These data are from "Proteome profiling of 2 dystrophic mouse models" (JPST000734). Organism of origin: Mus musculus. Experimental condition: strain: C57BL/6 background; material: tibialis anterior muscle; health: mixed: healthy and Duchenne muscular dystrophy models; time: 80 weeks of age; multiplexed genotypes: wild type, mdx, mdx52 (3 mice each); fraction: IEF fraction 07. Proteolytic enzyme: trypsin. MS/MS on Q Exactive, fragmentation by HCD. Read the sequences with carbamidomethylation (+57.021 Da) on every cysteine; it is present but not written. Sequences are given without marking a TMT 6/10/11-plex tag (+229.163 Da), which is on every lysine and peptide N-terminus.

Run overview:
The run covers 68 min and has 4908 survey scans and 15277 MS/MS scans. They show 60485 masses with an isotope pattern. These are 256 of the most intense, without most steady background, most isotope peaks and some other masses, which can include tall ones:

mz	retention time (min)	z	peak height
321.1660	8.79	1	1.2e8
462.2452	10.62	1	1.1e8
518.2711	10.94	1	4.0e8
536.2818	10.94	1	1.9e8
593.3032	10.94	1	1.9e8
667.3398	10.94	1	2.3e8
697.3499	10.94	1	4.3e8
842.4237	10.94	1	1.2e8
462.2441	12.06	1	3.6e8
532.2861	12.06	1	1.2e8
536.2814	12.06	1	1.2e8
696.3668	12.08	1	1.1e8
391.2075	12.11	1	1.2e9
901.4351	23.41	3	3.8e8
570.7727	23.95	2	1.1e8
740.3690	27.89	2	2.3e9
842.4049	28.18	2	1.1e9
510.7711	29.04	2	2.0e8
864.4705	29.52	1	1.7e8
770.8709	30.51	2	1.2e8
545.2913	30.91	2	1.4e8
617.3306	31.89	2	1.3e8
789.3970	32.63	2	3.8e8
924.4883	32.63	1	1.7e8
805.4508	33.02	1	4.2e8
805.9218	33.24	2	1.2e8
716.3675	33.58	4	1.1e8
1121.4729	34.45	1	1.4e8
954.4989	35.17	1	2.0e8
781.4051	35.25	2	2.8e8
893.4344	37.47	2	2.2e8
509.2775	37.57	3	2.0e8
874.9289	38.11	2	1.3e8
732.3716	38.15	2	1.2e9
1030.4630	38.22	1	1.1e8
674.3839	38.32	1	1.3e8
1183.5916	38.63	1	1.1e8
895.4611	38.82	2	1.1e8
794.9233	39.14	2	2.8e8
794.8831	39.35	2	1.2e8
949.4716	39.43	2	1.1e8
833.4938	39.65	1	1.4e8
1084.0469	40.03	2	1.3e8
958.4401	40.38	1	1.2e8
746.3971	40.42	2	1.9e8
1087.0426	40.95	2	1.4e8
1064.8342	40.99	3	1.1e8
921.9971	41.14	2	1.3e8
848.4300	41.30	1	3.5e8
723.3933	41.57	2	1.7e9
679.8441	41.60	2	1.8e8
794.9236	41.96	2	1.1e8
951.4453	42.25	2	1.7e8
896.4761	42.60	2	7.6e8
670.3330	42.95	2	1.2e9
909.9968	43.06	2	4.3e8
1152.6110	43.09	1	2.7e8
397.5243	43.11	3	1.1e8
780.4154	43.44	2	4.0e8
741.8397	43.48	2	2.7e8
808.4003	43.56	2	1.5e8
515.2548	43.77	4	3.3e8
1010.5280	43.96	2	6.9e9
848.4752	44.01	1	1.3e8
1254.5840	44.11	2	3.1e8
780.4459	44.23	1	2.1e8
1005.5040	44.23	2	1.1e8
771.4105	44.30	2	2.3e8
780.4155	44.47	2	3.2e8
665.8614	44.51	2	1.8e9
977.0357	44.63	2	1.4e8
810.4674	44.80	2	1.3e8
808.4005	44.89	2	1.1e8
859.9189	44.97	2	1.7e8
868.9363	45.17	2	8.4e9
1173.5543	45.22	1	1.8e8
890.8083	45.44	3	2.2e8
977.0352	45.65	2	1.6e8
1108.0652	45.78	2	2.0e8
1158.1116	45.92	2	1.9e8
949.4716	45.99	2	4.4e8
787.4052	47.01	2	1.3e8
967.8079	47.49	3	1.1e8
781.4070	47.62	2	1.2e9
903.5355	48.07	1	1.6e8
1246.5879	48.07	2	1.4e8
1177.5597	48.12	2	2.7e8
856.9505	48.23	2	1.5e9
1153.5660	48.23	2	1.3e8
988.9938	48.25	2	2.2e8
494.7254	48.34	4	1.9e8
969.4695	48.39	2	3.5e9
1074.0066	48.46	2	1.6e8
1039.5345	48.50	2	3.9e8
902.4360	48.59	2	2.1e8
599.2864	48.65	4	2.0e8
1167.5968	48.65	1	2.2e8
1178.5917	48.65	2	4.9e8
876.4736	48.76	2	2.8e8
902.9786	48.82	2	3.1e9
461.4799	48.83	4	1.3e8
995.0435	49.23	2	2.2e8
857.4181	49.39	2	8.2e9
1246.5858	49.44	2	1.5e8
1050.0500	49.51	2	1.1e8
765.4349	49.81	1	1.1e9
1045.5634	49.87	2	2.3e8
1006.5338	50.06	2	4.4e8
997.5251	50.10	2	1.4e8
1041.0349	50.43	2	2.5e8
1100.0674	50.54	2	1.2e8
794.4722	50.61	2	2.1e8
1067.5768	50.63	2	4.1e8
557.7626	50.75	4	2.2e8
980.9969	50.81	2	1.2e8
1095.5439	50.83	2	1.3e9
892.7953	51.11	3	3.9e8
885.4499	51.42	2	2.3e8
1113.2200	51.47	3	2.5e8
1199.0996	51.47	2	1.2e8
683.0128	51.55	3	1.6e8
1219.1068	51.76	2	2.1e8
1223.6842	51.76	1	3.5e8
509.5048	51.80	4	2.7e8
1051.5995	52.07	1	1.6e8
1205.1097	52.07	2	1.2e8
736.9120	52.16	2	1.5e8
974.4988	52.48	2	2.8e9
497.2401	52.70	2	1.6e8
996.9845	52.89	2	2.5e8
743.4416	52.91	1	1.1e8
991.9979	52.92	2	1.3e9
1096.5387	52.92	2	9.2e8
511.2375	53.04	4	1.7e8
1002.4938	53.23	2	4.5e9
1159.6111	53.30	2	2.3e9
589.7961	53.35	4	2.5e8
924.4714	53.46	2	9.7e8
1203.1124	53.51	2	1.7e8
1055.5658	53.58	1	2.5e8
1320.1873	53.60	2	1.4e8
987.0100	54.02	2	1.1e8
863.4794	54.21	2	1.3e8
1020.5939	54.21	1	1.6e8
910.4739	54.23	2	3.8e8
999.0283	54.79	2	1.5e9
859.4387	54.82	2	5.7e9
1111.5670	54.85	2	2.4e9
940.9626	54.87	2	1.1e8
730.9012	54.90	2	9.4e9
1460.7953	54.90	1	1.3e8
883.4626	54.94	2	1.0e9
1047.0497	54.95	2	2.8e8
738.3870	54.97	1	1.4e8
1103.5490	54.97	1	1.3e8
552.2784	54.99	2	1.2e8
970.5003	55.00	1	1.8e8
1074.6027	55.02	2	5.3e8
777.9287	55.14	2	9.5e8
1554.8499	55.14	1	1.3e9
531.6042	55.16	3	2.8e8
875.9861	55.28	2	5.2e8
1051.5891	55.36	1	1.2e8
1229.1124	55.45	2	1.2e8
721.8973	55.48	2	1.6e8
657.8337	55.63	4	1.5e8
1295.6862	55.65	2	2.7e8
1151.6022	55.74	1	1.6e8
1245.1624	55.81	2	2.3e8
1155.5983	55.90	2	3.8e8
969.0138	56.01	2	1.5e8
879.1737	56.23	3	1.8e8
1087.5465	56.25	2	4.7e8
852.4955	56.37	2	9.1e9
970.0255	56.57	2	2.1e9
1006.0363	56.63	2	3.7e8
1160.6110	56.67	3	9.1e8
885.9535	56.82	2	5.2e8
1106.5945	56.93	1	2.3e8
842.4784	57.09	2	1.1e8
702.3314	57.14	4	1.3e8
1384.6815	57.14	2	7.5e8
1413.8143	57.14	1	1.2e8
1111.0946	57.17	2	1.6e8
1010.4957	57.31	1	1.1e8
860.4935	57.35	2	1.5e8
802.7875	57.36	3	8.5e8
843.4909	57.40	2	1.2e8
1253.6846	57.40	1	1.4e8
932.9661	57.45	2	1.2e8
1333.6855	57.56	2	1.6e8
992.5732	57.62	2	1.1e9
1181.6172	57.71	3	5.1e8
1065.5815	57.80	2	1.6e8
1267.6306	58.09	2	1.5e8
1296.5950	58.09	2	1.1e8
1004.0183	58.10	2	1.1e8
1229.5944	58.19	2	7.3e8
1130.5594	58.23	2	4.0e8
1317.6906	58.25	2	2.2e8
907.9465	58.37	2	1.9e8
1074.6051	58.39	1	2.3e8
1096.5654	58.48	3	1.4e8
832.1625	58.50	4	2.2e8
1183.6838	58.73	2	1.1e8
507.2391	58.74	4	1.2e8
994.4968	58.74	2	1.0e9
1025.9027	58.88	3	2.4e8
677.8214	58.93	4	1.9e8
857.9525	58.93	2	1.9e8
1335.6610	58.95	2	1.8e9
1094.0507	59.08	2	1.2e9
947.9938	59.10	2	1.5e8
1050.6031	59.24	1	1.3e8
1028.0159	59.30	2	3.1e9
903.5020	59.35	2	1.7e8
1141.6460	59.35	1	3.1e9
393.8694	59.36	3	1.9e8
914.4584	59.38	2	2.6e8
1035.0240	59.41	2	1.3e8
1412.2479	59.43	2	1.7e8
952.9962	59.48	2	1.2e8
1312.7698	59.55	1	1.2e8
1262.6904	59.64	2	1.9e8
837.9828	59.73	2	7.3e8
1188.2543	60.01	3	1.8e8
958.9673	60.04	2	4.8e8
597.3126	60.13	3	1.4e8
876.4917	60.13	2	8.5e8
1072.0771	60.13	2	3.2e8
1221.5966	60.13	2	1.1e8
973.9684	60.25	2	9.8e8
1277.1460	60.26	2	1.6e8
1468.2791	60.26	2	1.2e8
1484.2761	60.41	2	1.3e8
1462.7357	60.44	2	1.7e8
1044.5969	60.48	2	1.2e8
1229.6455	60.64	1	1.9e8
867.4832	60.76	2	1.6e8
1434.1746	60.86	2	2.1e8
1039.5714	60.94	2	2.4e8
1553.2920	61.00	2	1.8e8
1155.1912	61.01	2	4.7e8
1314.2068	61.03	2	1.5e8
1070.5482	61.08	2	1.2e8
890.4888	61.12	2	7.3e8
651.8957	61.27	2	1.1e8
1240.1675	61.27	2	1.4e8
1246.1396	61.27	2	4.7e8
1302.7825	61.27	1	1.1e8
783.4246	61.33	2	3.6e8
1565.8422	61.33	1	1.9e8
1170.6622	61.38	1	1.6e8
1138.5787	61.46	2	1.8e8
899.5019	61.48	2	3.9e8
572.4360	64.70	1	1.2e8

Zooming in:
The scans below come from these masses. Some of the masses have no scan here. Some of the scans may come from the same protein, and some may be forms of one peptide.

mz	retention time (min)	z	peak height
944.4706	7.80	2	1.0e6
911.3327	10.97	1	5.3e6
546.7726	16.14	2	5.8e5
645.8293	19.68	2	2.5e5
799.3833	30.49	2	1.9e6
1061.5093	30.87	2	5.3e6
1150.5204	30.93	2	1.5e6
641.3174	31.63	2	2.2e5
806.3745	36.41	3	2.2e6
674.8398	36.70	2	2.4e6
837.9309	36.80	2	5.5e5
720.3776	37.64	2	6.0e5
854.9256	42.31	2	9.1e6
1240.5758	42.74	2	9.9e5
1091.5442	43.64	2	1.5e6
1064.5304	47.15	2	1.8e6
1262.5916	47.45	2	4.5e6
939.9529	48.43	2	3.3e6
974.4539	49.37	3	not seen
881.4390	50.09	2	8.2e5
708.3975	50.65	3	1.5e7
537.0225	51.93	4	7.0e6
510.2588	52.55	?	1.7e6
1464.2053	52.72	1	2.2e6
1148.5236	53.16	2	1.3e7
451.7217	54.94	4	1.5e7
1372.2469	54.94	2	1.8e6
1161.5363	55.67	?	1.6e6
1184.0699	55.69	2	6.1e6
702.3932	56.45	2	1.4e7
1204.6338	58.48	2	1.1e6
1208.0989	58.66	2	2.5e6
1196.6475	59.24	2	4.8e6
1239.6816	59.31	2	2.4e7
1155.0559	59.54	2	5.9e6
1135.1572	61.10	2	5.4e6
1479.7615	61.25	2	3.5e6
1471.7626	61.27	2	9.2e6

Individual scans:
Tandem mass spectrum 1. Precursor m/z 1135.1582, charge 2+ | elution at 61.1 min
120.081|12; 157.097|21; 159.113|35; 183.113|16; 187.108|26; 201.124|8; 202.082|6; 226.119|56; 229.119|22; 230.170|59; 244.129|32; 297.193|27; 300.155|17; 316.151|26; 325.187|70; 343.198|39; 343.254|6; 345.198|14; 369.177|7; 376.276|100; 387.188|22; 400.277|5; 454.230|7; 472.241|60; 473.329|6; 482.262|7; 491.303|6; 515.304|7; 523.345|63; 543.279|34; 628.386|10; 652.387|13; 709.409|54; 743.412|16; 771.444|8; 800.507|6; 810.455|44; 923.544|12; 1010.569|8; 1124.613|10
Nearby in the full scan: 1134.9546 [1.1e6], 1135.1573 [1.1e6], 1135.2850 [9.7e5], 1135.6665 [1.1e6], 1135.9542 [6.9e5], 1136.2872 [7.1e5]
Explained peaks: 376.276: y1 +K; 491.303: y2 +D; 800.507: y5 +PLV; 345.198: b1 +D; 515.304: b3 +GL; 628.386: b4 +L; 743.412: b5 +D; 923.544: b7-H2O; 230.170: whole tag
Proposed peptides:
1. DGLLDVVEALQSPLVDK: 0.90
Source protein: Acyl-coenzyme A thioesterase 2, mitochondrial (Acot2, Q9QYR9)

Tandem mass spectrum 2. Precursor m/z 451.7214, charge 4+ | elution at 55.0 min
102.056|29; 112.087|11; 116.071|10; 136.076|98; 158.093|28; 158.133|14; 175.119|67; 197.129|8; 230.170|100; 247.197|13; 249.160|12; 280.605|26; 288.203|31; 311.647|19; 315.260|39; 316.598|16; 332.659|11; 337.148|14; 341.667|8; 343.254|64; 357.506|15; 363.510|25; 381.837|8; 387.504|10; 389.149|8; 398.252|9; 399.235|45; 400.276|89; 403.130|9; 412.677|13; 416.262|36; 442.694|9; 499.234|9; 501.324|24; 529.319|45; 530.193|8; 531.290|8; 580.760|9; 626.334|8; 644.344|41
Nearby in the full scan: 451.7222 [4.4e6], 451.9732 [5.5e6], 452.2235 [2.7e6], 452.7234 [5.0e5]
Explained peaks: 175.119: y1 +R; 288.203: y2 +L; 416.262: y3 +Q; 341.667: y5++ +LD[+37.9469]; 442.694: y7++ +SD; 499.234: y8++ +I; 343.254: b1 +I; 400.276: b2 +G; 529.319: b3 +E; 644.344: b4 +D; 158.093: y1-NH3; 398.252: y3-H2O; 399.235: y3-NH3; 332.659: y5-H2O++; 626.334: b4-H2O; 315.260: a1; 501.324: a3; 102.056: Imm-E; 112.087: Imm-R-NH3; 136.076: Imm-Y; 230.170: whole tag
Proposed peptides:
1. IGEDYISDLDQLR plus a calcium ion in place of two protons (+37.947 Da), site not determined: 0.90
Source protein: Glycogen phosphorylase, muscle form (Pygm, Q9WUB3)

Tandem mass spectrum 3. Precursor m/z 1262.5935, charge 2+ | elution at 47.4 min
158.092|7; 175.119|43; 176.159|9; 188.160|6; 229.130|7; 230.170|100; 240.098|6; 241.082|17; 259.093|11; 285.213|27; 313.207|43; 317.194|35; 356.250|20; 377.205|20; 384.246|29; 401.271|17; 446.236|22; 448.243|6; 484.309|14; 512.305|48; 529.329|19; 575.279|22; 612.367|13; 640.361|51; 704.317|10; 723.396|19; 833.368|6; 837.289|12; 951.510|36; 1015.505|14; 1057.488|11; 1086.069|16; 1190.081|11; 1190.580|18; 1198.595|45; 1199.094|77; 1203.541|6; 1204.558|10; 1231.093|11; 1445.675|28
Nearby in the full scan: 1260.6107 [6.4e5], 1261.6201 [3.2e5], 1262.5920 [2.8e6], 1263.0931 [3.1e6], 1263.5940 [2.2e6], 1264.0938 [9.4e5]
Explained peaks: 175.119: y1 +R; 317.194: y3 +AA; 446.236: y4 +E; 575.279: y5 +E; 704.317: y6 +E; 833.368: y7 +E; 1203.541: y10 +EQL; 1445.675: y12 +LE; 377.205: b1 +M[+15.9949]; 448.243: b2 +A; 158.092: y1-NH3; 229.130: y2-NH3; 1057.488: y9-NH3; 384.246: b2-CH4SO; 512.305: b3-CH4SO; 640.361: b4-CH4SO; 1015.505: b7-CH4SO; 230.170: whole tag
Proposed peptides:
1. M[+15.9949]AQQM[+15.9949]LDLEEQLEEEEAAR: 0.99
Source protein: Myosin-11 (Myh11, O08638)

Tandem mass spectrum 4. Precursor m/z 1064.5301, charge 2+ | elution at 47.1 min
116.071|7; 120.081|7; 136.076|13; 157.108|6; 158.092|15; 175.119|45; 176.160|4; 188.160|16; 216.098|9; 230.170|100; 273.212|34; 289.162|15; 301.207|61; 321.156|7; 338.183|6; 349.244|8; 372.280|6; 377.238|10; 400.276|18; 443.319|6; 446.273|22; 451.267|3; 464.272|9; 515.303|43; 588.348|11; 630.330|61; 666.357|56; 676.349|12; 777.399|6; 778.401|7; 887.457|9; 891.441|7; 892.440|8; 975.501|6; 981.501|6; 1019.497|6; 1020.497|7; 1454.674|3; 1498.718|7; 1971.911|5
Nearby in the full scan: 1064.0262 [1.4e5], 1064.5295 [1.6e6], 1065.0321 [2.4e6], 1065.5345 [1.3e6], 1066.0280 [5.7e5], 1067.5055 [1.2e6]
Explained peaks: 175.119: y1 +R; 338.183: y2 +Y; 451.267: y3 +L; 666.357: y5 +TN; 981.501: y8 +SLD; 1498.718: y12; 301.207: b1 +A; 400.276: b2 +V; 515.303: b3 +D; 630.330: b4 +D; 777.399: b5 +F; 891.441: b6 +N; 1019.497: b7 +Q; 157.108: y1-H2O; 158.092: y1-NH3; 321.156: y2-NH3; 273.212: a1; 372.280: a2; 216.098: int. QS; 120.081: Imm-F; 136.076: Imm-Y; 230.170: whole tag; 1020.497: b7 iso1
Proposed peptides:
1. AVDDFNQQSLDTNLYR: 0.99
Source protein: Cathelicidin antimicrobial peptide (Camp, P51437)
Another precursor seems to contribute: FSPDGELYASGSEDGTLR (2+, m/z 1065.51): 446.273: y4; 464.272: b2; 676.349: b4; 975.501: b7; 1454.674: y14

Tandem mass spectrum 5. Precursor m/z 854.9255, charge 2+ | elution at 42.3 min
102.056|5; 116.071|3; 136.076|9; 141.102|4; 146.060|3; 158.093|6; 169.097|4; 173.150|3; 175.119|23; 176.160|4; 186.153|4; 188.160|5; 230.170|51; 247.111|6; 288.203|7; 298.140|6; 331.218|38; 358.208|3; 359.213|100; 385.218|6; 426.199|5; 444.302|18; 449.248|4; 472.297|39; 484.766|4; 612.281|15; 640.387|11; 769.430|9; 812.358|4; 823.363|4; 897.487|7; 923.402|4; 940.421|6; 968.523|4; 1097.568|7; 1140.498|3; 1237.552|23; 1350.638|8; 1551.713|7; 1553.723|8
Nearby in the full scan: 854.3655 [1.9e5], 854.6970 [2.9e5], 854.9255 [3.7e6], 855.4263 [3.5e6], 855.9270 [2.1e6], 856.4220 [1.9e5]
Explained peaks: 175.119: y1 +R; 940.421: y7; 1140.498: y9 +AE; 1237.552: y10 +P; 1350.638: y11 +I; 359.213: b1 +E; 472.297: b2 +I; 640.387: b4 +PA; 769.430: b5 +E; 158.093: y1-NH3; 331.218: a1; 444.302: a2; 141.102: int. PA-CO; 169.097: int. PA; 298.140: int. PAE; 102.056: Imm-E; 136.076: Imm-Y; 230.170: whole tag
Proposed peptides:
1. EIPAEVYEDMQR: 0.99
Source protein: Coiled-coil domain containing 83 (Ccdc83, D3YUZ0)

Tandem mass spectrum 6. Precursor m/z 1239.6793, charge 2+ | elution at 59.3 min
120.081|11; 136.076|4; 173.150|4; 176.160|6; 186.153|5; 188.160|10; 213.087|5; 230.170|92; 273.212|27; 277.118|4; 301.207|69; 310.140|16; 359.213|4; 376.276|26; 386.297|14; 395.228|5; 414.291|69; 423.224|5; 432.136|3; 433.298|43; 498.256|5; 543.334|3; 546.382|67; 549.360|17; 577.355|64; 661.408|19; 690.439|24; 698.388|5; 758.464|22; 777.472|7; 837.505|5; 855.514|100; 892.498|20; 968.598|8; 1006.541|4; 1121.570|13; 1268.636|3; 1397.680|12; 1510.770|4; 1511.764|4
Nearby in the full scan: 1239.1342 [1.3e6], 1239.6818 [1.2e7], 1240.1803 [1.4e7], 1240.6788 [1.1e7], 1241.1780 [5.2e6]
Explained peaks: 376.276: y1 +K; 433.298: y2 +G; 546.382: y3 +I; 661.408: y4 +D; 758.464: y5 +P; 855.514: y6 +P; 968.598: y7 +L; 301.207: b1 +A; 414.291: b2 +L; 577.355: b3 +Y; 690.439: b4 +L; 777.472: b5 +S; 892.498: b6 +D; 1006.541: b7 +N; 1121.570: b8 +D; 1268.636: b9 +F; 1397.680: b10 +E; 1510.770: b11 +I; 837.505: y6-H2O; 273.212: a1; 386.297: a2; 549.360: a3; 213.087: int. PD; 277.118: int. FE; 310.140: int. PPD; 423.224: int. LPPD; 432.136: int. SDND; 120.081: Imm-F; 136.076: Imm-Y; 230.170: whole tag; 1511.764: b11 iso1
Proposed peptides:
1. ALYLSDNDFEILPPDIGK: 0.99
Source protein: Ras suppressor protein 1 (Rsu1, Q01730)

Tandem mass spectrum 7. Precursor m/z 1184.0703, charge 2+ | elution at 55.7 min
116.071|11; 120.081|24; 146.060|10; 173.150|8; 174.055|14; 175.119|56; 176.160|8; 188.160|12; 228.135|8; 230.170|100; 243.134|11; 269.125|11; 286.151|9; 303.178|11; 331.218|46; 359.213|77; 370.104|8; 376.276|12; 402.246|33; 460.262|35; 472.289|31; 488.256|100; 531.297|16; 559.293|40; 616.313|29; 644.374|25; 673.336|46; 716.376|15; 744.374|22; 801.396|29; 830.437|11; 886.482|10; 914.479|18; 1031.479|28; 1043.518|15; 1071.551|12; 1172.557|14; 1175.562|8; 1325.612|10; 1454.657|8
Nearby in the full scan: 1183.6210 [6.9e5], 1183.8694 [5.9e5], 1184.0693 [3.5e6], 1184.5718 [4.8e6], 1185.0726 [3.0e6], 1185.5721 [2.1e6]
Explained peaks: 175.119: y1 +R; 303.178: y2 +Q; 402.246: y3 +V; 644.374: y5 +LE; 830.437: y7 +GE; 359.213: b1 +E; 488.256: b2 +E; 559.293: b3 +A; 616.313: b4 +G; 673.336: b5 +G; 744.374: b6 +A; 801.396: b7 +G; 914.479: b8 +L; 1043.518: b9 +E; 1172.557: b10 +E; 286.151: y2-NH3; 1031.479: y8-NH3; 331.218: a1; 460.262: a2; 716.376: a6; 886.482: a8; 1175.562: p-NH3++; 228.135: int. VQ; 243.134: int. LE; 120.081: Imm-F; 230.170: whole tag
Proposed peptides:
1. EEAGGAGLEEFW[+31.9898]GELEVQR: 0.90
Source protein: Ryanodine receptor 1 (Ryr1, E9PZQ0)

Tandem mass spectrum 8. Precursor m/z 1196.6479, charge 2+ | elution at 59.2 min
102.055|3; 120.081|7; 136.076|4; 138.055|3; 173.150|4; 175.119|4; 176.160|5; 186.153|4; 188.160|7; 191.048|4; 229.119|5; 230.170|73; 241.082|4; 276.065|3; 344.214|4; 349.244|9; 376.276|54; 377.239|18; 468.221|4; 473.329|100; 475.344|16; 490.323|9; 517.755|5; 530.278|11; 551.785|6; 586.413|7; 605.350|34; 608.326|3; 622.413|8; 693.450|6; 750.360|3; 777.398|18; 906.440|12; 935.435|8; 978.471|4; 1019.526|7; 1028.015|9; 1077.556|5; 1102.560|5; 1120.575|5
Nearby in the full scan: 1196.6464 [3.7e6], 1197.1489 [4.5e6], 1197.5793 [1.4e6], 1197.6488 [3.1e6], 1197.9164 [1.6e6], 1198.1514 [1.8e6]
Explained peaks: 376.276: y1 +K; 473.329: y2 +P; 586.413: y3 +L; 377.239: b1 +F; 490.323: b2 +L; 605.350: b3 +D; 777.398: b5 +GD; 906.440: b6 +E; 1019.526: b7 +L; 1120.575: b8 +T; 1102.560: b8-H2O; 349.244: a1; 229.119: int. LD; 276.065: int. DC; 102.055: Imm-E; 120.081: Imm-F; 230.170: whole tag
Proposed peptides:
1. FLDGDELTLADCNLLPK: 0.99
Source protein: Chloride intracellular channel protein 5 (Clic5, Q8BXK9) (or a close relative)

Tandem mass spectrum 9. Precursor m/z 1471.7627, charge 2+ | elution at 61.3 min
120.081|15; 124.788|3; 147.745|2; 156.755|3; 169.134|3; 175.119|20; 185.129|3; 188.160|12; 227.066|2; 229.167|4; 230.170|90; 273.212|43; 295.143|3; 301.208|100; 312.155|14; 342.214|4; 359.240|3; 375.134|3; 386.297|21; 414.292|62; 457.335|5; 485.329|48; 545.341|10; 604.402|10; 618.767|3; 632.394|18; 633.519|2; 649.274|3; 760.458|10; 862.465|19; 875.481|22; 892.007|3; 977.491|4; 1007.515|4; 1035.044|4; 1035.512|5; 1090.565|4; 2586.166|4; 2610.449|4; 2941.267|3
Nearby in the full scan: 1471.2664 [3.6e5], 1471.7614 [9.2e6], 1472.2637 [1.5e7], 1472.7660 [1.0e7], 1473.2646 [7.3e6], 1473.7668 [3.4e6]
Explained peaks: 175.119: y1 +R; 359.240: y3 +AL; 545.341: y5 +SV; 862.465: y8 +TSE; 977.491: y9 +D; 1090.565: y10 +L; 301.208: b1 +A; 414.292: b2 +I; 485.329: b3 +A; 632.394: b4 +F; 760.458: b5 +Q; 875.481: b6 +D; 1035.512: b7 +C; 342.214: y3-NH3; 273.212: a1; 386.297: a2; 457.335: a3; 604.402: a4; 1007.515: a7; 185.129: int. IA; 295.143: int. FF; 312.155: int. PVD; 120.081: Imm-F; 230.170: whole tag
Proposed peptides:
1. AIAFQDCPVDLFFVLDTSESVALR: 0.99
Source protein: Collagen alpha-1(VI) chain (Col6a1, Q04857)

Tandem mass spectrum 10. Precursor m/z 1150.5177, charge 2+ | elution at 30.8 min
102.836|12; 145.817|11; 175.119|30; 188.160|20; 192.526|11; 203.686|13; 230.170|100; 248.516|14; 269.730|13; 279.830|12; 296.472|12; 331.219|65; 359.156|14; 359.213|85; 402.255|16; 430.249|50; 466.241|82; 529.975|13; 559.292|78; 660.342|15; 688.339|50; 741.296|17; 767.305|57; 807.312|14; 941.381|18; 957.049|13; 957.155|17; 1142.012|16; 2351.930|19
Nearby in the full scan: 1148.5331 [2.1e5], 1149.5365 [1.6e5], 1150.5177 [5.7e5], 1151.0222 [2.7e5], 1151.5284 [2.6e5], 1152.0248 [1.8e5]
Explained peaks: 175.119: y1 +R; 466.241: y3 +QY; 741.296: y5 +CD; 941.381: y7 +AE; 359.213: b1 +E; 430.249: b2 +A; 559.292: b3 +E; 688.339: b4 +E; 331.219: a1; 402.255: a2; 660.342: a4; 1142.012: p-NH3++; 359.156: int. ETQ; 230.170: whole tag
Proposed peptides:
1. EAEETQNSLQAECDQYR: 0.99
Source protein: Ribosome-binding protein 1 (Rrbp1, Q99PL5)

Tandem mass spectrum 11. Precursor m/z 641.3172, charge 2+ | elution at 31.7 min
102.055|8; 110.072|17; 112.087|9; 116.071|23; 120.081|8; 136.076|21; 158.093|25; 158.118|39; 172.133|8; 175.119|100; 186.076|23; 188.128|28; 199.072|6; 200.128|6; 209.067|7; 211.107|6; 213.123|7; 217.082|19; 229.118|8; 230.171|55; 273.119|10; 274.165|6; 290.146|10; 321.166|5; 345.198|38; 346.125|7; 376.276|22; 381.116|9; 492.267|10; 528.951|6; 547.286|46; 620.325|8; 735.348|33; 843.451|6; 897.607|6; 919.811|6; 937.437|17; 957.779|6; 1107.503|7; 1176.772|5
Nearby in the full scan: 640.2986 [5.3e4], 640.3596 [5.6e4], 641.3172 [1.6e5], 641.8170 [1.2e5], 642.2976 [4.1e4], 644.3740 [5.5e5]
Explained peaks: 175.119: y1 +R; 290.146: y2 +D; 547.286: y5 +SGL; 937.437: y8 +FQD; 345.198: b1 +D; 492.267: b2 +F; 620.325: b3 +Q; 735.348: b4 +D; 1107.503: b8; 158.093: y1-NH3; 273.119: y2-NH3; 229.118: int. LD; 112.087: Imm-R-NH3; 120.081: Imm-F; 230.171: whole tag
Proposed peptides:
1. DFQDSGLDR: 0.99
Source protein: Tubulin-specific chaperone C (Tbcc, Q8VCN9)

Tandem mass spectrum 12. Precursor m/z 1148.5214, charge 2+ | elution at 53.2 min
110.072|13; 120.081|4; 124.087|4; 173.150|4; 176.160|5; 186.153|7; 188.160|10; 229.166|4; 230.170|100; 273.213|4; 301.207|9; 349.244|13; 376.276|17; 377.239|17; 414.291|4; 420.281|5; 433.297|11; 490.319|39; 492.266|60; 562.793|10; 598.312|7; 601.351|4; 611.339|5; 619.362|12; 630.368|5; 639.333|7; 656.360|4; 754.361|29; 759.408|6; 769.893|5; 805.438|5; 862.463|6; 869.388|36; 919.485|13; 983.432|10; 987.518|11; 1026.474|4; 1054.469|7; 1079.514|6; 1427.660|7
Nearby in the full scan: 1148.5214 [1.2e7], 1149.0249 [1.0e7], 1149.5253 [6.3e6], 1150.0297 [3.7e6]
Explained peaks: 376.276: y1 +K; 433.297: y2 +G; 490.319: y3 +G; 619.362: y4 +E; 805.438: y5 +W; 862.463: y6 +G; 919.485: y7 +G; 1079.514: y8 +C; 1427.660: y12; 377.239: b1 +F; 492.266: b2 +D; 639.333: b3 +F; 754.361: b4 +D; 869.388: b5 +D; 983.432: b7 +GG; 1054.469: b8 +A; 601.351: y4-H2O; 349.244: a1; 611.339: a3; 1026.474: a8; 120.081: Imm-F; 230.170: whole tag
Proposed peptides:
1. FDFDDGGAYCGGWEGGK: 0.99
Source protein: Junctophilin-2 (Jph2, Q9ET78)

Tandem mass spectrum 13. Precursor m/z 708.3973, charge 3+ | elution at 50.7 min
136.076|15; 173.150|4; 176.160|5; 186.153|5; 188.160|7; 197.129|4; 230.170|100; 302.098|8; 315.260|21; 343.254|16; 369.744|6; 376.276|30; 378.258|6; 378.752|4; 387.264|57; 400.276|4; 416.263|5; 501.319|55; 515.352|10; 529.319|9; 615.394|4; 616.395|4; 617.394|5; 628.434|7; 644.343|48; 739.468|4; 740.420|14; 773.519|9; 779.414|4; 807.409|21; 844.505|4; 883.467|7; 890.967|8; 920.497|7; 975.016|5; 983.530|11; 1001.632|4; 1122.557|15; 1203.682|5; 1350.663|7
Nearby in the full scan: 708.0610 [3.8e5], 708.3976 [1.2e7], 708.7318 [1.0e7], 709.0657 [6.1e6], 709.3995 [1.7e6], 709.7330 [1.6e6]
Relative to scan 2, this peptide measures about 319.31 Da heavier. Recurring here: that scan's b1, b2, b3 and b4. Moved by the same mass, divided by the ion's charge: scan 2's y5++ to 501.319 (y6++ here).
Explained peaks: 376.276: y1 +K; 773.519: y4 +QLR; 387.264: y4++; 1001.632: y6 +LD; 501.319: y6++; 1203.682: y8 +SD; 740.420: y10++ +YI; 890.967: y13++ +GED; 343.254: b1 +I; 400.276: b2 +G; 529.319: b3 +E; 644.343: b4 +D; 807.409: b5 +Y; 920.497: b6 +I; 1122.557: b8 +SD; 1350.663: b10 +LD; 515.352: y2-NH3; 628.434: y3-NH3; 378.752: y4-NH3++; 315.260: a1; 779.414: a5; 302.098: int. GED; 136.076: Imm-Y; 230.170: whole tag
Proposed peptides:
1. IGEDYISDLDQLRK: 0.99
Source protein: Glycogen phosphorylase, muscle form (Pygm, Q9WUB3)

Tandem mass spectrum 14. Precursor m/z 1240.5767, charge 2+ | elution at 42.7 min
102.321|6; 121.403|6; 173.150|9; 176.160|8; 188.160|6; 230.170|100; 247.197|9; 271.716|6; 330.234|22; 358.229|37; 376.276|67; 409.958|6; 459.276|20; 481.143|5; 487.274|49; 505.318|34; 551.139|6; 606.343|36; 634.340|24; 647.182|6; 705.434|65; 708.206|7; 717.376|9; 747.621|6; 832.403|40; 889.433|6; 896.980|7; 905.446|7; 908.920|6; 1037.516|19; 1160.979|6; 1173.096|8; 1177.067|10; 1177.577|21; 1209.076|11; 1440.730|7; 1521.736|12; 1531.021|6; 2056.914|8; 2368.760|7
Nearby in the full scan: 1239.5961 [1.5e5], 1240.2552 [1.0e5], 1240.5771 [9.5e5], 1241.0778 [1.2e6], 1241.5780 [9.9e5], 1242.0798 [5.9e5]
Explained peaks: 376.276: y1 +K; 505.318: y2 +E; 705.434: y4 +SI; 1037.516: y7 +GCD; 358.229: b1 +Q; 487.274: b2 +E; 634.340: b3 +F; 717.376: b4-CH4SO; 832.403: b5-CH4SO; 330.234: a1; 459.276: a2; 606.343: a3; 230.170: whole tag
Proposed peptides:
1. QEFM[+15.9949]DGM[+15.9949]TELGCDSIEK: 0.90
Source protein: DCN1-like protein 1 (Dcun1d1, Q9QZ73)

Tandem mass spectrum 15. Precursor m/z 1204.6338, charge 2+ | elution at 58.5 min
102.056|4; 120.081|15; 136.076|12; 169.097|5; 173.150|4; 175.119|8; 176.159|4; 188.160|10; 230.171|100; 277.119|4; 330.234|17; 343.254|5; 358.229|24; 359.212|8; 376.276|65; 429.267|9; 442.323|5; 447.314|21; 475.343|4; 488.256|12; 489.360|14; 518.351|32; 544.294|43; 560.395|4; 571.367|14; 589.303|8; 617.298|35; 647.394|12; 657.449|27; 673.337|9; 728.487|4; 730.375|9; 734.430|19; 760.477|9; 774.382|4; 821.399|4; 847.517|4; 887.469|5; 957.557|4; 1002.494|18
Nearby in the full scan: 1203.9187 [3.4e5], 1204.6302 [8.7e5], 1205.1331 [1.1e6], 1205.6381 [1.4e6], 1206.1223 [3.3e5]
Explained peaks: 376.276: y1 +K; 447.314: y2 +A; 518.351: y3 +A; 647.394: y4 +E; 760.477: y5 +L; 358.229: b1 +Q; 429.267: b2 +A; 544.294: b3 +D; 673.337: b4 +E; 774.382: b5 +T; 887.469: b6 +L; 1002.494: b7 +D; 330.234: a1; 277.119: int. FE; 102.056: Imm-E; 120.081: Imm-F; 230.171: whole tag
Proposed peptides:
1. QADETLDFEEQILEAAK: 0.99
Source protein: Talin-2 (Tln2, Q71LX4)

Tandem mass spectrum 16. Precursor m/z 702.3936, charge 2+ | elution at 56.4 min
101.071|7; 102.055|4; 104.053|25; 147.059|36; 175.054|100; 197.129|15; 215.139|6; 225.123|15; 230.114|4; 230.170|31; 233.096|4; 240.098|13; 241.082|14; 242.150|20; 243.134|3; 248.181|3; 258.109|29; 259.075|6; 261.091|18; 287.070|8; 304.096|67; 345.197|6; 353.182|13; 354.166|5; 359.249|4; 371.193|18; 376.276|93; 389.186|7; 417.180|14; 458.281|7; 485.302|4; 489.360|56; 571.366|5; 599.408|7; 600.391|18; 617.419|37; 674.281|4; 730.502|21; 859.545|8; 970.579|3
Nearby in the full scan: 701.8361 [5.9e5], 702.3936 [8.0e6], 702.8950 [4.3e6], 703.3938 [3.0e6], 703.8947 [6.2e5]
Explained peaks: nothing assigned
Proposed peptides: none found

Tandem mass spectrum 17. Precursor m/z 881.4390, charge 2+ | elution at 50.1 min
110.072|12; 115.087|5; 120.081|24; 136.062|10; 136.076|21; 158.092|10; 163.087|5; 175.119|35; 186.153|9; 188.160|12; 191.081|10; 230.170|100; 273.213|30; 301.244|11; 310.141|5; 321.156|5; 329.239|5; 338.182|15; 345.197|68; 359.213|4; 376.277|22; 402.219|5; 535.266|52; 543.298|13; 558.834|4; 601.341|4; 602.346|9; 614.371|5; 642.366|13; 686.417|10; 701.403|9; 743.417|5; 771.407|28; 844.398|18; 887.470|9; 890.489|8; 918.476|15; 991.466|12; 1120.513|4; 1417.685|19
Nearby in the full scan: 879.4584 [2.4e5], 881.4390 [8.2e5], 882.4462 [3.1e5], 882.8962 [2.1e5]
Explained peaks: 175.119: y1 +R; 535.266: y4 +LCS; 844.398: y7 +PPD; 991.466: y8 +F; 1120.513: y9 +E; 1417.685: y12 +PTV; 345.197: b1 +D; 543.298: b3 +PT; 642.366: b4 +V; 771.407: b5 +E; 918.476: b6 +F; 158.092: y1-NH3; 614.371: a4; 743.417: a5; 310.141: int. PPD; 120.081: Imm-F; 230.170: whole tag
Proposed peptides:
1. DPTVEFPPDLCSR: 0.99
Source protein: Cytoplasmic dynein 1 heavy chain 1 (Dync1h1, Q9JHU4)

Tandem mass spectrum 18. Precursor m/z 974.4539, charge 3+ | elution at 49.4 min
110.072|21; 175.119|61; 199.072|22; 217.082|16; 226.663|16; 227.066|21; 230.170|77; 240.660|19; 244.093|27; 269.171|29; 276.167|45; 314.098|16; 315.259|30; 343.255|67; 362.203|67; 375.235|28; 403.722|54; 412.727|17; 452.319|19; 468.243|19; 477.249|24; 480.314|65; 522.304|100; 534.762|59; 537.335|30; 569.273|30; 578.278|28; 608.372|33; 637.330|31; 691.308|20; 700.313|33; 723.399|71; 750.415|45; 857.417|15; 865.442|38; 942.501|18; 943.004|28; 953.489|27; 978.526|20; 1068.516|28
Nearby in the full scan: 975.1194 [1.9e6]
Explained peaks: 175.119: y1 +R; 276.167: y2 +T; 375.235: y3 +V; 522.304: y4 +F; 637.330: y5 +D; 750.415: y6 +L; 865.442: y7 +D; 978.526: y8 +L; 343.255: b1 +L; 480.314: b2 +H; 240.660: b2++; 537.335: b3 +G; 269.171: b3++; 608.372: b4 +A; 723.399: b5 +D; 362.203: b5++; 412.727: b6++ +T; 953.489: b7 +E; 477.249: b7++; 1068.516: b8 +D; 534.762: b8++; 578.278: b9++ +S; 700.313: b11++ +ED; 403.722: b6-H2O++; 468.243: b7-H2O++; 569.273: b9-H2O++; 691.308: b11-H2O++; 315.259: a1; 452.319: a2; 199.072: int. DT-H2O; 217.082: int. DT; 244.093: int. DQ; 110.072: Imm-H; 230.170: whole tag
Proposed peptides:
1. LHGADTEDSEDQAANCLDLDFVTR: 0.99
Source protein: Myb-binding protein 1A (Mybbp1a, Q7TPV4)

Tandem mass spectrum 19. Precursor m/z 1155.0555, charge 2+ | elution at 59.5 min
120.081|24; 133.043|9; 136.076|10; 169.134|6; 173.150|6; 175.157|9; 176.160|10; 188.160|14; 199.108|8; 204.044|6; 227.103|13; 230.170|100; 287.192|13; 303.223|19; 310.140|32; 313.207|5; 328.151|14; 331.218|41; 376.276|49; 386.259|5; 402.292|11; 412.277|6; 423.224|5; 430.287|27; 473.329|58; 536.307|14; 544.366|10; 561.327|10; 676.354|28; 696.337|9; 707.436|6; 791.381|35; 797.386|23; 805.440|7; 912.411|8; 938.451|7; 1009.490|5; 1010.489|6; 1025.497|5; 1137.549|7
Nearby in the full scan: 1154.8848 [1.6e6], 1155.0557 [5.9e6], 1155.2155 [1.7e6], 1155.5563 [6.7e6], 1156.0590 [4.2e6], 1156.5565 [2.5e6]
Explained peaks: 376.276: y1 +K; 536.307: y2 +C; 696.337: y3 +C; 797.386: y4 +T; 912.411: y5 +D; 1025.497: y6 +L; 331.218: b1 +T; 430.287: b2 +V; 561.327: b3 +M; 676.354: b4 +D; 791.381: b5 +D; 938.451: b6 +F; 1009.490: b7 +A; 1137.549: b8 +Q; 412.277: b2-H2O; 303.223: a1; 402.292: a2; 120.081: Imm-F; 133.043: Imm-C(cam); 230.170: whole tag; 1010.489: b7 iso1
Proposed peptides:
1. TVMDDFAQFLDTCCK: 0.99
Source protein: Albumin (Alb, P07724)

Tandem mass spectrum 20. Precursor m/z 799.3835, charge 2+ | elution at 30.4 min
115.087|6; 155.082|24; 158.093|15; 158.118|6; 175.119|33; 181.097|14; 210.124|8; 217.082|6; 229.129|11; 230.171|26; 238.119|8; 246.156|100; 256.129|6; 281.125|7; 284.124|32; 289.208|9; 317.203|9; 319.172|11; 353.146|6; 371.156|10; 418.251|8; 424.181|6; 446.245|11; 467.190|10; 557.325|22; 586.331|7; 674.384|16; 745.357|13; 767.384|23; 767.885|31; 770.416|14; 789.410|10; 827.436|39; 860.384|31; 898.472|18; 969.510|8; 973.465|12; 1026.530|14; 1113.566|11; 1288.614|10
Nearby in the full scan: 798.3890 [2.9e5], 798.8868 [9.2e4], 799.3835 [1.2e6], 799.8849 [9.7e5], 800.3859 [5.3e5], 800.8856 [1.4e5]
Explained peaks: 175.119: y1 +R; 246.156: y2 +A; 674.384: y6; 789.410: y7 +D; 317.203: b1 +S; 446.245: b2 +E; 158.093: y1-NH3; 229.129: y2-NH3; 745.357: b5-CH4SO; 860.384: b6-CH4SO; 973.465: b7-CH4SO; 1288.614: b10-CH4SO; 289.208: a1; 418.251: a2; 767.384: p-CH4SO++; 230.171: whole tag; 767.885: p-CH4SO++ iso1
Proposed peptides:
1. SEM[+15.9949]TDDLVTDAR: 0.99
Source protein: FAD-linked sulfhydryl oxidase ALR (Gfer, P56213)

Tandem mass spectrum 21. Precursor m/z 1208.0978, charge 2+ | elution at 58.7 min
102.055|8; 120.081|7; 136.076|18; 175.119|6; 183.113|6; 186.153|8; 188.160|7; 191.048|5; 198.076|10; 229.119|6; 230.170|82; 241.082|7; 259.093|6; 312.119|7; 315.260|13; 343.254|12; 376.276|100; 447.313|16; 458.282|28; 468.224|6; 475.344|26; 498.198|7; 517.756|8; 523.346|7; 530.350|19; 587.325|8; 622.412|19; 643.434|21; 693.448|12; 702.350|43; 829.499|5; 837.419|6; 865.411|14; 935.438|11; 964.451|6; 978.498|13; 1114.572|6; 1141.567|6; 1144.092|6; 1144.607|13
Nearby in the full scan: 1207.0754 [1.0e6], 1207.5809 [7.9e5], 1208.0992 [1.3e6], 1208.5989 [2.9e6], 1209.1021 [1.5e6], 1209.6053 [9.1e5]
Explained peaks: 376.276: y1 +K; 447.313: y2 +A; 343.254: b1 +L; 458.282: b2 +D; 587.325: b3 +E; 702.350: b4 +D; 865.411: b5 +Y; 978.498: b6 +L; 1141.567: b7 +Y; 530.350: y3-CH4SO; 643.434: y4-CH4SO; 829.499: y6-CH4SO; 315.260: a1; 837.419: a5; 229.119: int. DI; 102.055: Imm-E; 136.076: Imm-Y; 230.170: whole tag
Proposed peptides:
1. LDEDYLYM[+15.9949]AYADIM[+15.9949]AK: 0.99
Source protein: Ryanodine receptor 1 (Ryr1, E9PZQ0)

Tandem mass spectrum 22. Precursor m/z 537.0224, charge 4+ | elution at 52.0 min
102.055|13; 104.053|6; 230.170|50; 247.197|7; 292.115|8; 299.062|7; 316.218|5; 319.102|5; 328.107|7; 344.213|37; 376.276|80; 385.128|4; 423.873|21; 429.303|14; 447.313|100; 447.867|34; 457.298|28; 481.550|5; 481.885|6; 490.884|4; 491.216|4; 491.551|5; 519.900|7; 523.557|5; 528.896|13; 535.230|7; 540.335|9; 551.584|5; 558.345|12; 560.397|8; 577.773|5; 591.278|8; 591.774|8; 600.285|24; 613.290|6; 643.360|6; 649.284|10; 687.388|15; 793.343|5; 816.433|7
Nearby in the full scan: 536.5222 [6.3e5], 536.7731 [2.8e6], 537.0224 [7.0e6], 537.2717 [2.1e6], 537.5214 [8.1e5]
Explained peaks: nothing assigned
Proposed peptides: no peptide assigned

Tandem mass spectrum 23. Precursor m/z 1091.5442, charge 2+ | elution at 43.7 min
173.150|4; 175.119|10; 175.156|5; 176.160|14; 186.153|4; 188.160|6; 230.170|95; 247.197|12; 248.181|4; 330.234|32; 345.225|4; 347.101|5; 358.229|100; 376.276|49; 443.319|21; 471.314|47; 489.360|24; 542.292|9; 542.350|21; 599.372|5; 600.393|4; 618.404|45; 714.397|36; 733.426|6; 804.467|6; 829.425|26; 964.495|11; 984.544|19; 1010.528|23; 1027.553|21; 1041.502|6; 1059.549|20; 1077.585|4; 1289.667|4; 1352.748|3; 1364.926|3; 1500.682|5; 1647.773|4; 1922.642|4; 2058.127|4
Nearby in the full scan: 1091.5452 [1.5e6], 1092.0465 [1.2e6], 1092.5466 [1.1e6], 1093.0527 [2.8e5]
Explained peaks: 376.276: y1 +K; 489.360: y2 +L; 618.404: y3 +E; 733.426: y4 +D; 804.467: y5 +A; 964.495: y6 +C; 1077.585: y7 +I; 358.229: b1 +Q; 471.314: b2 +I; 542.350: b3 +A; 599.372: b4 +G; 714.397: b5 +D; 829.425: b6 +D; 600.393: y3-H2O; 1289.667: y9-CH4SO; 1647.773: y13-CH4SO; 1041.502: b8-CH4SO; 1500.682: b12-CH4SO; 330.234: a1; 443.319: a2; 1059.549: p-CH4SO++; 347.101: int. CAD; 230.170: whole tag
Proposed peptides:
1. QIAGDDM[+15.9949]EICADELK: 0.99
Source protein: Calpain-3 (Capn3, Q64691)

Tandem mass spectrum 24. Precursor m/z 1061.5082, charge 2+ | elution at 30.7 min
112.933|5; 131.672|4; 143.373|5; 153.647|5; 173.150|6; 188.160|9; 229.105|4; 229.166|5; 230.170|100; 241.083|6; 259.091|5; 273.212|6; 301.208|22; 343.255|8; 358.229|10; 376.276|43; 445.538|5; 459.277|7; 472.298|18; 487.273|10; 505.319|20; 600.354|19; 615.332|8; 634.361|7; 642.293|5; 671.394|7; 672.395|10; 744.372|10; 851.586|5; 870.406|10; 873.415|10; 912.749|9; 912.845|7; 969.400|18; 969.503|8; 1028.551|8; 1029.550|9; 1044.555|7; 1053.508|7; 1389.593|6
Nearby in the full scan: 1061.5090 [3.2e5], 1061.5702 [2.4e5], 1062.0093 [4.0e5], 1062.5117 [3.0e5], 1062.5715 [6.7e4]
Explained peaks: 376.276: y1 +K; 505.319: y2 +E; 634.361: y3 +E; 301.208: b1 +A; 358.229: b2 +G; 487.273: b3 +E; 615.332: b4 +Q; 744.372: b5 +E; 873.415: b6 +E; 1389.593: b10; 273.212: a1; 459.277: a3; 230.170: whole tag
Proposed peptides:
1. AGEQEEEEEEVEEK: 0.99
Source protein: Ryanodine receptor 1 (Ryr1, E9PZQ0)

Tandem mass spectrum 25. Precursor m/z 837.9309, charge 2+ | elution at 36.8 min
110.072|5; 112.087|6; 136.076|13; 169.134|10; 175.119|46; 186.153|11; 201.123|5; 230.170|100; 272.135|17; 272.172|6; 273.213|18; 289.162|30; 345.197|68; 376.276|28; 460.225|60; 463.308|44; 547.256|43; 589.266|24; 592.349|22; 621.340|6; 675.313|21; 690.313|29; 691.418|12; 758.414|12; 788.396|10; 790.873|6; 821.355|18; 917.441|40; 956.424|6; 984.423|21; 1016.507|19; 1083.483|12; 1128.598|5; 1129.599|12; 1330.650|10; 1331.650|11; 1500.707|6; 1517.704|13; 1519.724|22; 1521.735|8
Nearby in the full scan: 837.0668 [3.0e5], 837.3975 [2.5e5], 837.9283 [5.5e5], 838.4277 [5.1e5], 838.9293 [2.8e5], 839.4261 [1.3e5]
Explained peaks: 175.119: y1 +R; 289.162: y2 +N; 758.414: y6; 1128.598: y9 +QLE; 1330.650: y11 +SD; 345.197: b1 +D; 547.256: b3 +SD; 675.313: b4 +Q; 788.396: b5 +L; 917.441: b6 +E; 1016.507: b7 +V; 1129.599: b8 +I; 272.135: y2-NH3; 112.087: Imm-R-NH3; 230.170: whole tag; 1331.650: y11 iso1
Proposed peptides:
1. DSDQLEVIQENR: 0.99
Source protein: E3 ubiquitin-protein ligase UBR4 (Ubr4, A2AN08)

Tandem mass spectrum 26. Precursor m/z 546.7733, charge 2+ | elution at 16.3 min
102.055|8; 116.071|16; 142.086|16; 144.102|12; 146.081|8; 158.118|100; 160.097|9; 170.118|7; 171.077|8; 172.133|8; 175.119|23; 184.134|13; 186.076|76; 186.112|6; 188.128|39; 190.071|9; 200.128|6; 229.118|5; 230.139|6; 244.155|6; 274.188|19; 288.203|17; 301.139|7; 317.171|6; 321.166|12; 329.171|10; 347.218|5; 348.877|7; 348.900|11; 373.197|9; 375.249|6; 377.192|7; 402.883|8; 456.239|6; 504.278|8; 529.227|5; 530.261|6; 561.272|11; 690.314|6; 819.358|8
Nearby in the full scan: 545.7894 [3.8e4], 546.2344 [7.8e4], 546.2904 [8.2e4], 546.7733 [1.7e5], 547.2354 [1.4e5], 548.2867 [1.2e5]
Explained peaks: 175.119: y1 +R; 274.188: y2 +V; 561.272: b3 +DTD; 690.314: b4 +E; 819.358: b5 +E; 102.055: Imm-E
Proposed peptides:
1. DTDEEVR: 0.90
Source protein: Ryanodine receptor 1 (Ryr1, E9PZQ0)

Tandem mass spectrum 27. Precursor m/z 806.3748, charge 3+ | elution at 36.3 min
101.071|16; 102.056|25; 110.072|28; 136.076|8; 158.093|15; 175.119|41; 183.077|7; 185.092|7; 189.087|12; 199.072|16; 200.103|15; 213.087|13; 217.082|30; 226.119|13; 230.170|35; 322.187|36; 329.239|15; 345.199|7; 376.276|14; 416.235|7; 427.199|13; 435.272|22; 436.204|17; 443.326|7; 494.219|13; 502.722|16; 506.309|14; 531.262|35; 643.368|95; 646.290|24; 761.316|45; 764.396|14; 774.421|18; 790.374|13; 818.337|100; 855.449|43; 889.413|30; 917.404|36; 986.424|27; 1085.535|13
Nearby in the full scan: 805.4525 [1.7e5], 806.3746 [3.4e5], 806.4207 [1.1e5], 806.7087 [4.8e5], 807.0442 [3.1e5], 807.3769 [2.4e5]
Explained peaks: 175.119: y1 +R; 322.187: y2 +F; 435.272: y3 +I; 506.309: y4 +A; 643.368: y5 +H; 855.449: y7 +PD; 1085.535: y9 +ET; 416.235: b2 +GE; 531.262: b3 +D; 646.290: b4 +D; 761.316: b5 +D; 818.337: b6 +G; 917.404: b7 +V; 158.093: y1-NH3; 986.424: b8-H2O; 889.413: a7; 185.092: int. PD-CO; 189.087: int. SE-CO; 199.072: int. SE-H2O; 200.103: int. AQ; 213.087: int. PD; 217.082: int. SE; 101.071: Imm-Q; 102.056: Imm-E; 110.072: Imm-H; 230.170: whole tag
Proposed peptides:
1. GEDDDGVSEAQETPDHAIFR: 0.99
Source protein: Adipocyte enhancer-binding protein 1 (Aebp1, Q640N1)

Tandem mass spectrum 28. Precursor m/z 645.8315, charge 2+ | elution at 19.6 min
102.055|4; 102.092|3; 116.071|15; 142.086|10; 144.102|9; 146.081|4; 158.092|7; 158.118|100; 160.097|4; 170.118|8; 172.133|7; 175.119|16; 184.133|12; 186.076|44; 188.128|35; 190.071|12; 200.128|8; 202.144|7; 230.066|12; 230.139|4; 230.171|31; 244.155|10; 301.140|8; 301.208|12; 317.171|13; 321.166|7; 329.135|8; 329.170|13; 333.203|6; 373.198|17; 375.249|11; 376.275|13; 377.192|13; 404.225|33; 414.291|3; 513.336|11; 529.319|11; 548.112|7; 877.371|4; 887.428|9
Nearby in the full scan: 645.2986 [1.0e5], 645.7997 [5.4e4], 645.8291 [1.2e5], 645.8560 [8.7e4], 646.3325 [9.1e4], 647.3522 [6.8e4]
Explained peaks: 175.119: y1 +R; 404.225: y4 +AGT; 877.371: y8; 301.208: b1 +A; 414.291: b2 +L; 529.319: b3 +D; 887.428: b6 +DQD; 158.092: y1-NH3; 230.171: whole tag
Proposed peptides:
1. ALDDQDAGTR: 0.95
Source protein: Mitochondrial dynamics protein MID49 (Mief2, Q5NCS9)

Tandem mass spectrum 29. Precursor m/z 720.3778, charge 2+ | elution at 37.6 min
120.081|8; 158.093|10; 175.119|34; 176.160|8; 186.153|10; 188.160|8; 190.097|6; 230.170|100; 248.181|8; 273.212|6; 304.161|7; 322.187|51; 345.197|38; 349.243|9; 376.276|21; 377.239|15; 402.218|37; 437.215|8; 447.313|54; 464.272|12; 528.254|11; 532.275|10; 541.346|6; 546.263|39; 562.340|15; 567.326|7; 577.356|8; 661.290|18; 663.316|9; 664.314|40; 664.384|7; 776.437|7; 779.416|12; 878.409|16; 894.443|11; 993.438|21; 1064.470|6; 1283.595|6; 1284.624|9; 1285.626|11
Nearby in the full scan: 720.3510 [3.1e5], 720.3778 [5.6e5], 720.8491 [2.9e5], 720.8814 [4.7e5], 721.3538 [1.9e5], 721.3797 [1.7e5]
Explained peaks: 376.276: y1 +K; 447.313: y2 +A; 562.340: y3 +D; 776.437: y5 +VD; 402.218: b2 +GD; 664.314: b4 +FD; 878.409: b6 +VD; 993.438: b7 +D; 1064.470: b8 +A; 120.081: Imm-F; 230.170: whole tag
Proposed peptides:
1. GDFDVDDAK: 0.98
Source protein: Isoform 2 of Aspartyl/asparaginyl beta-hydroxylase (Asph, Q8BSY0-2) (or a close relative)

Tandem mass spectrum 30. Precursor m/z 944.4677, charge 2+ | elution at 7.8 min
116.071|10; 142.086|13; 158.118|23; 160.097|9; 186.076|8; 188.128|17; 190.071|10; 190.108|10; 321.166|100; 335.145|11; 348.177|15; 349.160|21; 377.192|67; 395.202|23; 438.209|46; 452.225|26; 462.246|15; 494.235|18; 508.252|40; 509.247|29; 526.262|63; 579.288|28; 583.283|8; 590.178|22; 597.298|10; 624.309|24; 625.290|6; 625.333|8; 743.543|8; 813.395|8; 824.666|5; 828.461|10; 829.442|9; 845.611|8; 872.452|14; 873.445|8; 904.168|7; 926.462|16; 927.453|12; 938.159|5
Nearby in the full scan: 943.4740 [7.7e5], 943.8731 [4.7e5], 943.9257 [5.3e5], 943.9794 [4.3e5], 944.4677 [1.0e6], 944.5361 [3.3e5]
Explained peaks: nothing assigned
Proposed peptides: unknown

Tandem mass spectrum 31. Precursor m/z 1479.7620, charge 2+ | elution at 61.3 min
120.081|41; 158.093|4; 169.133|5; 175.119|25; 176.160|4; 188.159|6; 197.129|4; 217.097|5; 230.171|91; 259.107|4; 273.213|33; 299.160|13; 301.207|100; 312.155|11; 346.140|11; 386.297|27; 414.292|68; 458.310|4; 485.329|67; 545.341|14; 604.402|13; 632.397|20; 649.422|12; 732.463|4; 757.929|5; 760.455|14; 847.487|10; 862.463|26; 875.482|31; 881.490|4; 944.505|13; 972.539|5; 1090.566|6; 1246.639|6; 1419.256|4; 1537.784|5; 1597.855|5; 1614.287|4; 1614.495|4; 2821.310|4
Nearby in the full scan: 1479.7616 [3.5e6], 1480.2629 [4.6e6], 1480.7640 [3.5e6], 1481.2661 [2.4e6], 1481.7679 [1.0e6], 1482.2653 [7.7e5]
Explained peaks: 175.119: y1 +R; 458.310: y4 +VAL; 545.341: y5 +S; 862.463: y8 +TSE; 1090.566: y10 +LD; 301.207: b1 +A; 414.292: b2 +I; 485.329: b3 +A; 632.397: b4 +F; 760.455: b5 +Q; 875.482: b6 +D; 158.093: y1-NH3; 273.213: a1; 386.297: a2; 604.402: a4; 732.463: a5; 847.487: a6; 120.081: Imm-F; 230.171: whole tag
Proposed peptides:
1. AIAFQDCP[+15.9949]VDLFFVLDTSESVALR: 0.35
Source protein: Collagen alpha-1(VI) chain (Col6a1, Q04857), if the peptide is right

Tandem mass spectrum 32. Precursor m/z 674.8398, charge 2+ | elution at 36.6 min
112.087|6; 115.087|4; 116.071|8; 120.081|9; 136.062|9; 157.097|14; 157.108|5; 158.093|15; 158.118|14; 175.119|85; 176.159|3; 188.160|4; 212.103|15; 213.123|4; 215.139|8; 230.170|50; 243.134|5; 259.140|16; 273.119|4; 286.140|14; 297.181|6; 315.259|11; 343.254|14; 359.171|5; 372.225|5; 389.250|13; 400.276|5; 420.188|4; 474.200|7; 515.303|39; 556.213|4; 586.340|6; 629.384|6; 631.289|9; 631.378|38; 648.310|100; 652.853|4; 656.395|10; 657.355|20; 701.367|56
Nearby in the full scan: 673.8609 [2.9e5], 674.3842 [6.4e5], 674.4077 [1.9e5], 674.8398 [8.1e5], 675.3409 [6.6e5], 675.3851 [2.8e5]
Explained peaks: 175.119: y1 +R; 648.310: y5; 343.254: b1 +L; 400.276: b2 +G; 515.303: b3 +D; 586.340: b4 +A; 701.367: b5 +D; 157.108: y1-H2O; 158.093: y1-NH3; 273.119: y2-NH3; 420.188: y3-NH3; 631.289: y5-NH3; 315.259: a1; 212.103: int. PN; 359.171: int. PNF; 474.200: int. DPNF; 112.087: Imm-R-NH3; 120.081: Imm-F; 230.170: whole tag
Proposed peptides:
1. LGDADPNFDR: 0.99
Source protein: Serine/threonine-protein kinase SIK3 (Sik3, Q6P4S6)

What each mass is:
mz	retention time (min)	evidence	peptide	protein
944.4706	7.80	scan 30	not assigned	-
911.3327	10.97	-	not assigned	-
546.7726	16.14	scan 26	DTDEEVR	Ryr1
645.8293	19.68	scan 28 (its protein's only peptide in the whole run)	ALDDQDAGTR	Mief2 (rests on one peptide)
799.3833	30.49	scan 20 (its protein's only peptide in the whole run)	SEM[+15.9949]TDDLVTDAR	Gfer (rests on one peptide)
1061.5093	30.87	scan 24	AGEQEEEEEEVEEK	Ryr1
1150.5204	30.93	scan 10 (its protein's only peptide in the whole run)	EAEETQNSLQAECDQYR	Rrbp1 (rests on one peptide)
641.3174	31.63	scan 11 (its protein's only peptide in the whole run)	DFQDSGLDR	Tbcc (rests on one peptide)
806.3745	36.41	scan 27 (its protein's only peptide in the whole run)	GEDDDGVSEAQETPDHAIFR	Aebp1 (rests on one peptide)
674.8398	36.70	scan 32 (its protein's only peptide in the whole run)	LGDADPNFDR	Sik3 (rests on one peptide)
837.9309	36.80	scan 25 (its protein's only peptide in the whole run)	DSDQLEVIQENR	Ubr4 (rests on one peptide)
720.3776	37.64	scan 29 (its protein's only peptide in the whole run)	GDFDVDDAK	Asph (or a close relative) (rests on one peptide)
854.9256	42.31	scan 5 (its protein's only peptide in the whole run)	EIPAEVYEDMQR	Ccdc83 (rests on one peptide)
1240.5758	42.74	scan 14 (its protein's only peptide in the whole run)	QEFM[+15.9949]DGM[+15.9949]TELGCDSIEK	Dcun1d1 (rests on one peptide)
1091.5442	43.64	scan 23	QIAGDDM[+15.9949]EICADELK	Capn3
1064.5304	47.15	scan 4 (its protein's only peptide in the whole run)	AVDDFNQQSLDTNLYR	Camp (rests on one peptide)
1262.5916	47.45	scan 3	M[+15.9949]AQQM[+15.9949]LDLEEQLEEEEAAR	Myh11
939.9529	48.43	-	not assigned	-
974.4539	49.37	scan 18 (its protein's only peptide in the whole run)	LHGADTEDSEDQAANCLDLDFVTR	Mybbp1a (rests on one peptide)
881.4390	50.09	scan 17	DPTVEFPPDLCSR	Dync1h1
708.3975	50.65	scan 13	IGEDYISDLDQLRK	Pygm
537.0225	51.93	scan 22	not assigned	-
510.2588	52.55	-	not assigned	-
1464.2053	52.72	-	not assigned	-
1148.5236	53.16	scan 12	FDFDDGGAYCGGWEGGK	Jph2
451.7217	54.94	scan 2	IGEDYISDLDQLR with a calcium ion in place of two protons (+37.947 Da) (unlocalised)	Pygm
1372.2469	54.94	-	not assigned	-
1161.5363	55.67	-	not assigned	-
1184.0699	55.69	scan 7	EEAGGAGLEEFW[+31.9898]GELEVQR	Ryr1
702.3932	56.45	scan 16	not assigned	-
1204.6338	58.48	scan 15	QADETLDFEEQILEAAK	Tln2
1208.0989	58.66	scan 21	LDEDYLYM[+15.9949]AYADIM[+15.9949]AK	Ryr1
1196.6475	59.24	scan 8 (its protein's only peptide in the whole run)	FLDGDELTLADCNLLPK	Clic5 (or a close relative) (rests on one peptide)
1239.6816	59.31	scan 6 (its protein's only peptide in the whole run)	ALYLSDNDFEILPPDIGK	Rsu1 (rests on one peptide)
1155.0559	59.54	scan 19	TVMDDFAQFLDTCCK	Alb
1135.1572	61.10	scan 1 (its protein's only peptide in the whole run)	DGLLDVVEALQSPLVDK	Acot2 (rests on one peptide)
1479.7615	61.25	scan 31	AIAFQDCP[+15.9949]VDLFFVLDTSESVALR (only a guess)	Col6a1, if the peptide is right
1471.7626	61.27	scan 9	AIAFQDCPVDLFFVLDTSESVALR	Col6a1

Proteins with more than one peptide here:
- Scans 2 and 13: 2 peptides of Glycogen phosphorylase, muscle form (Pygm, Q9WUB3). These scans cover residues 508-521 of its 842 residues.
- Scans 7, 21, 24 and 26: 4 peptides of Ryanodine receptor 1 (Ryr1, E9PZQ0). These scans cover residues 3545-3551, 3681-3694, 3717-3732 and 4528-4546 of its 5035 residues.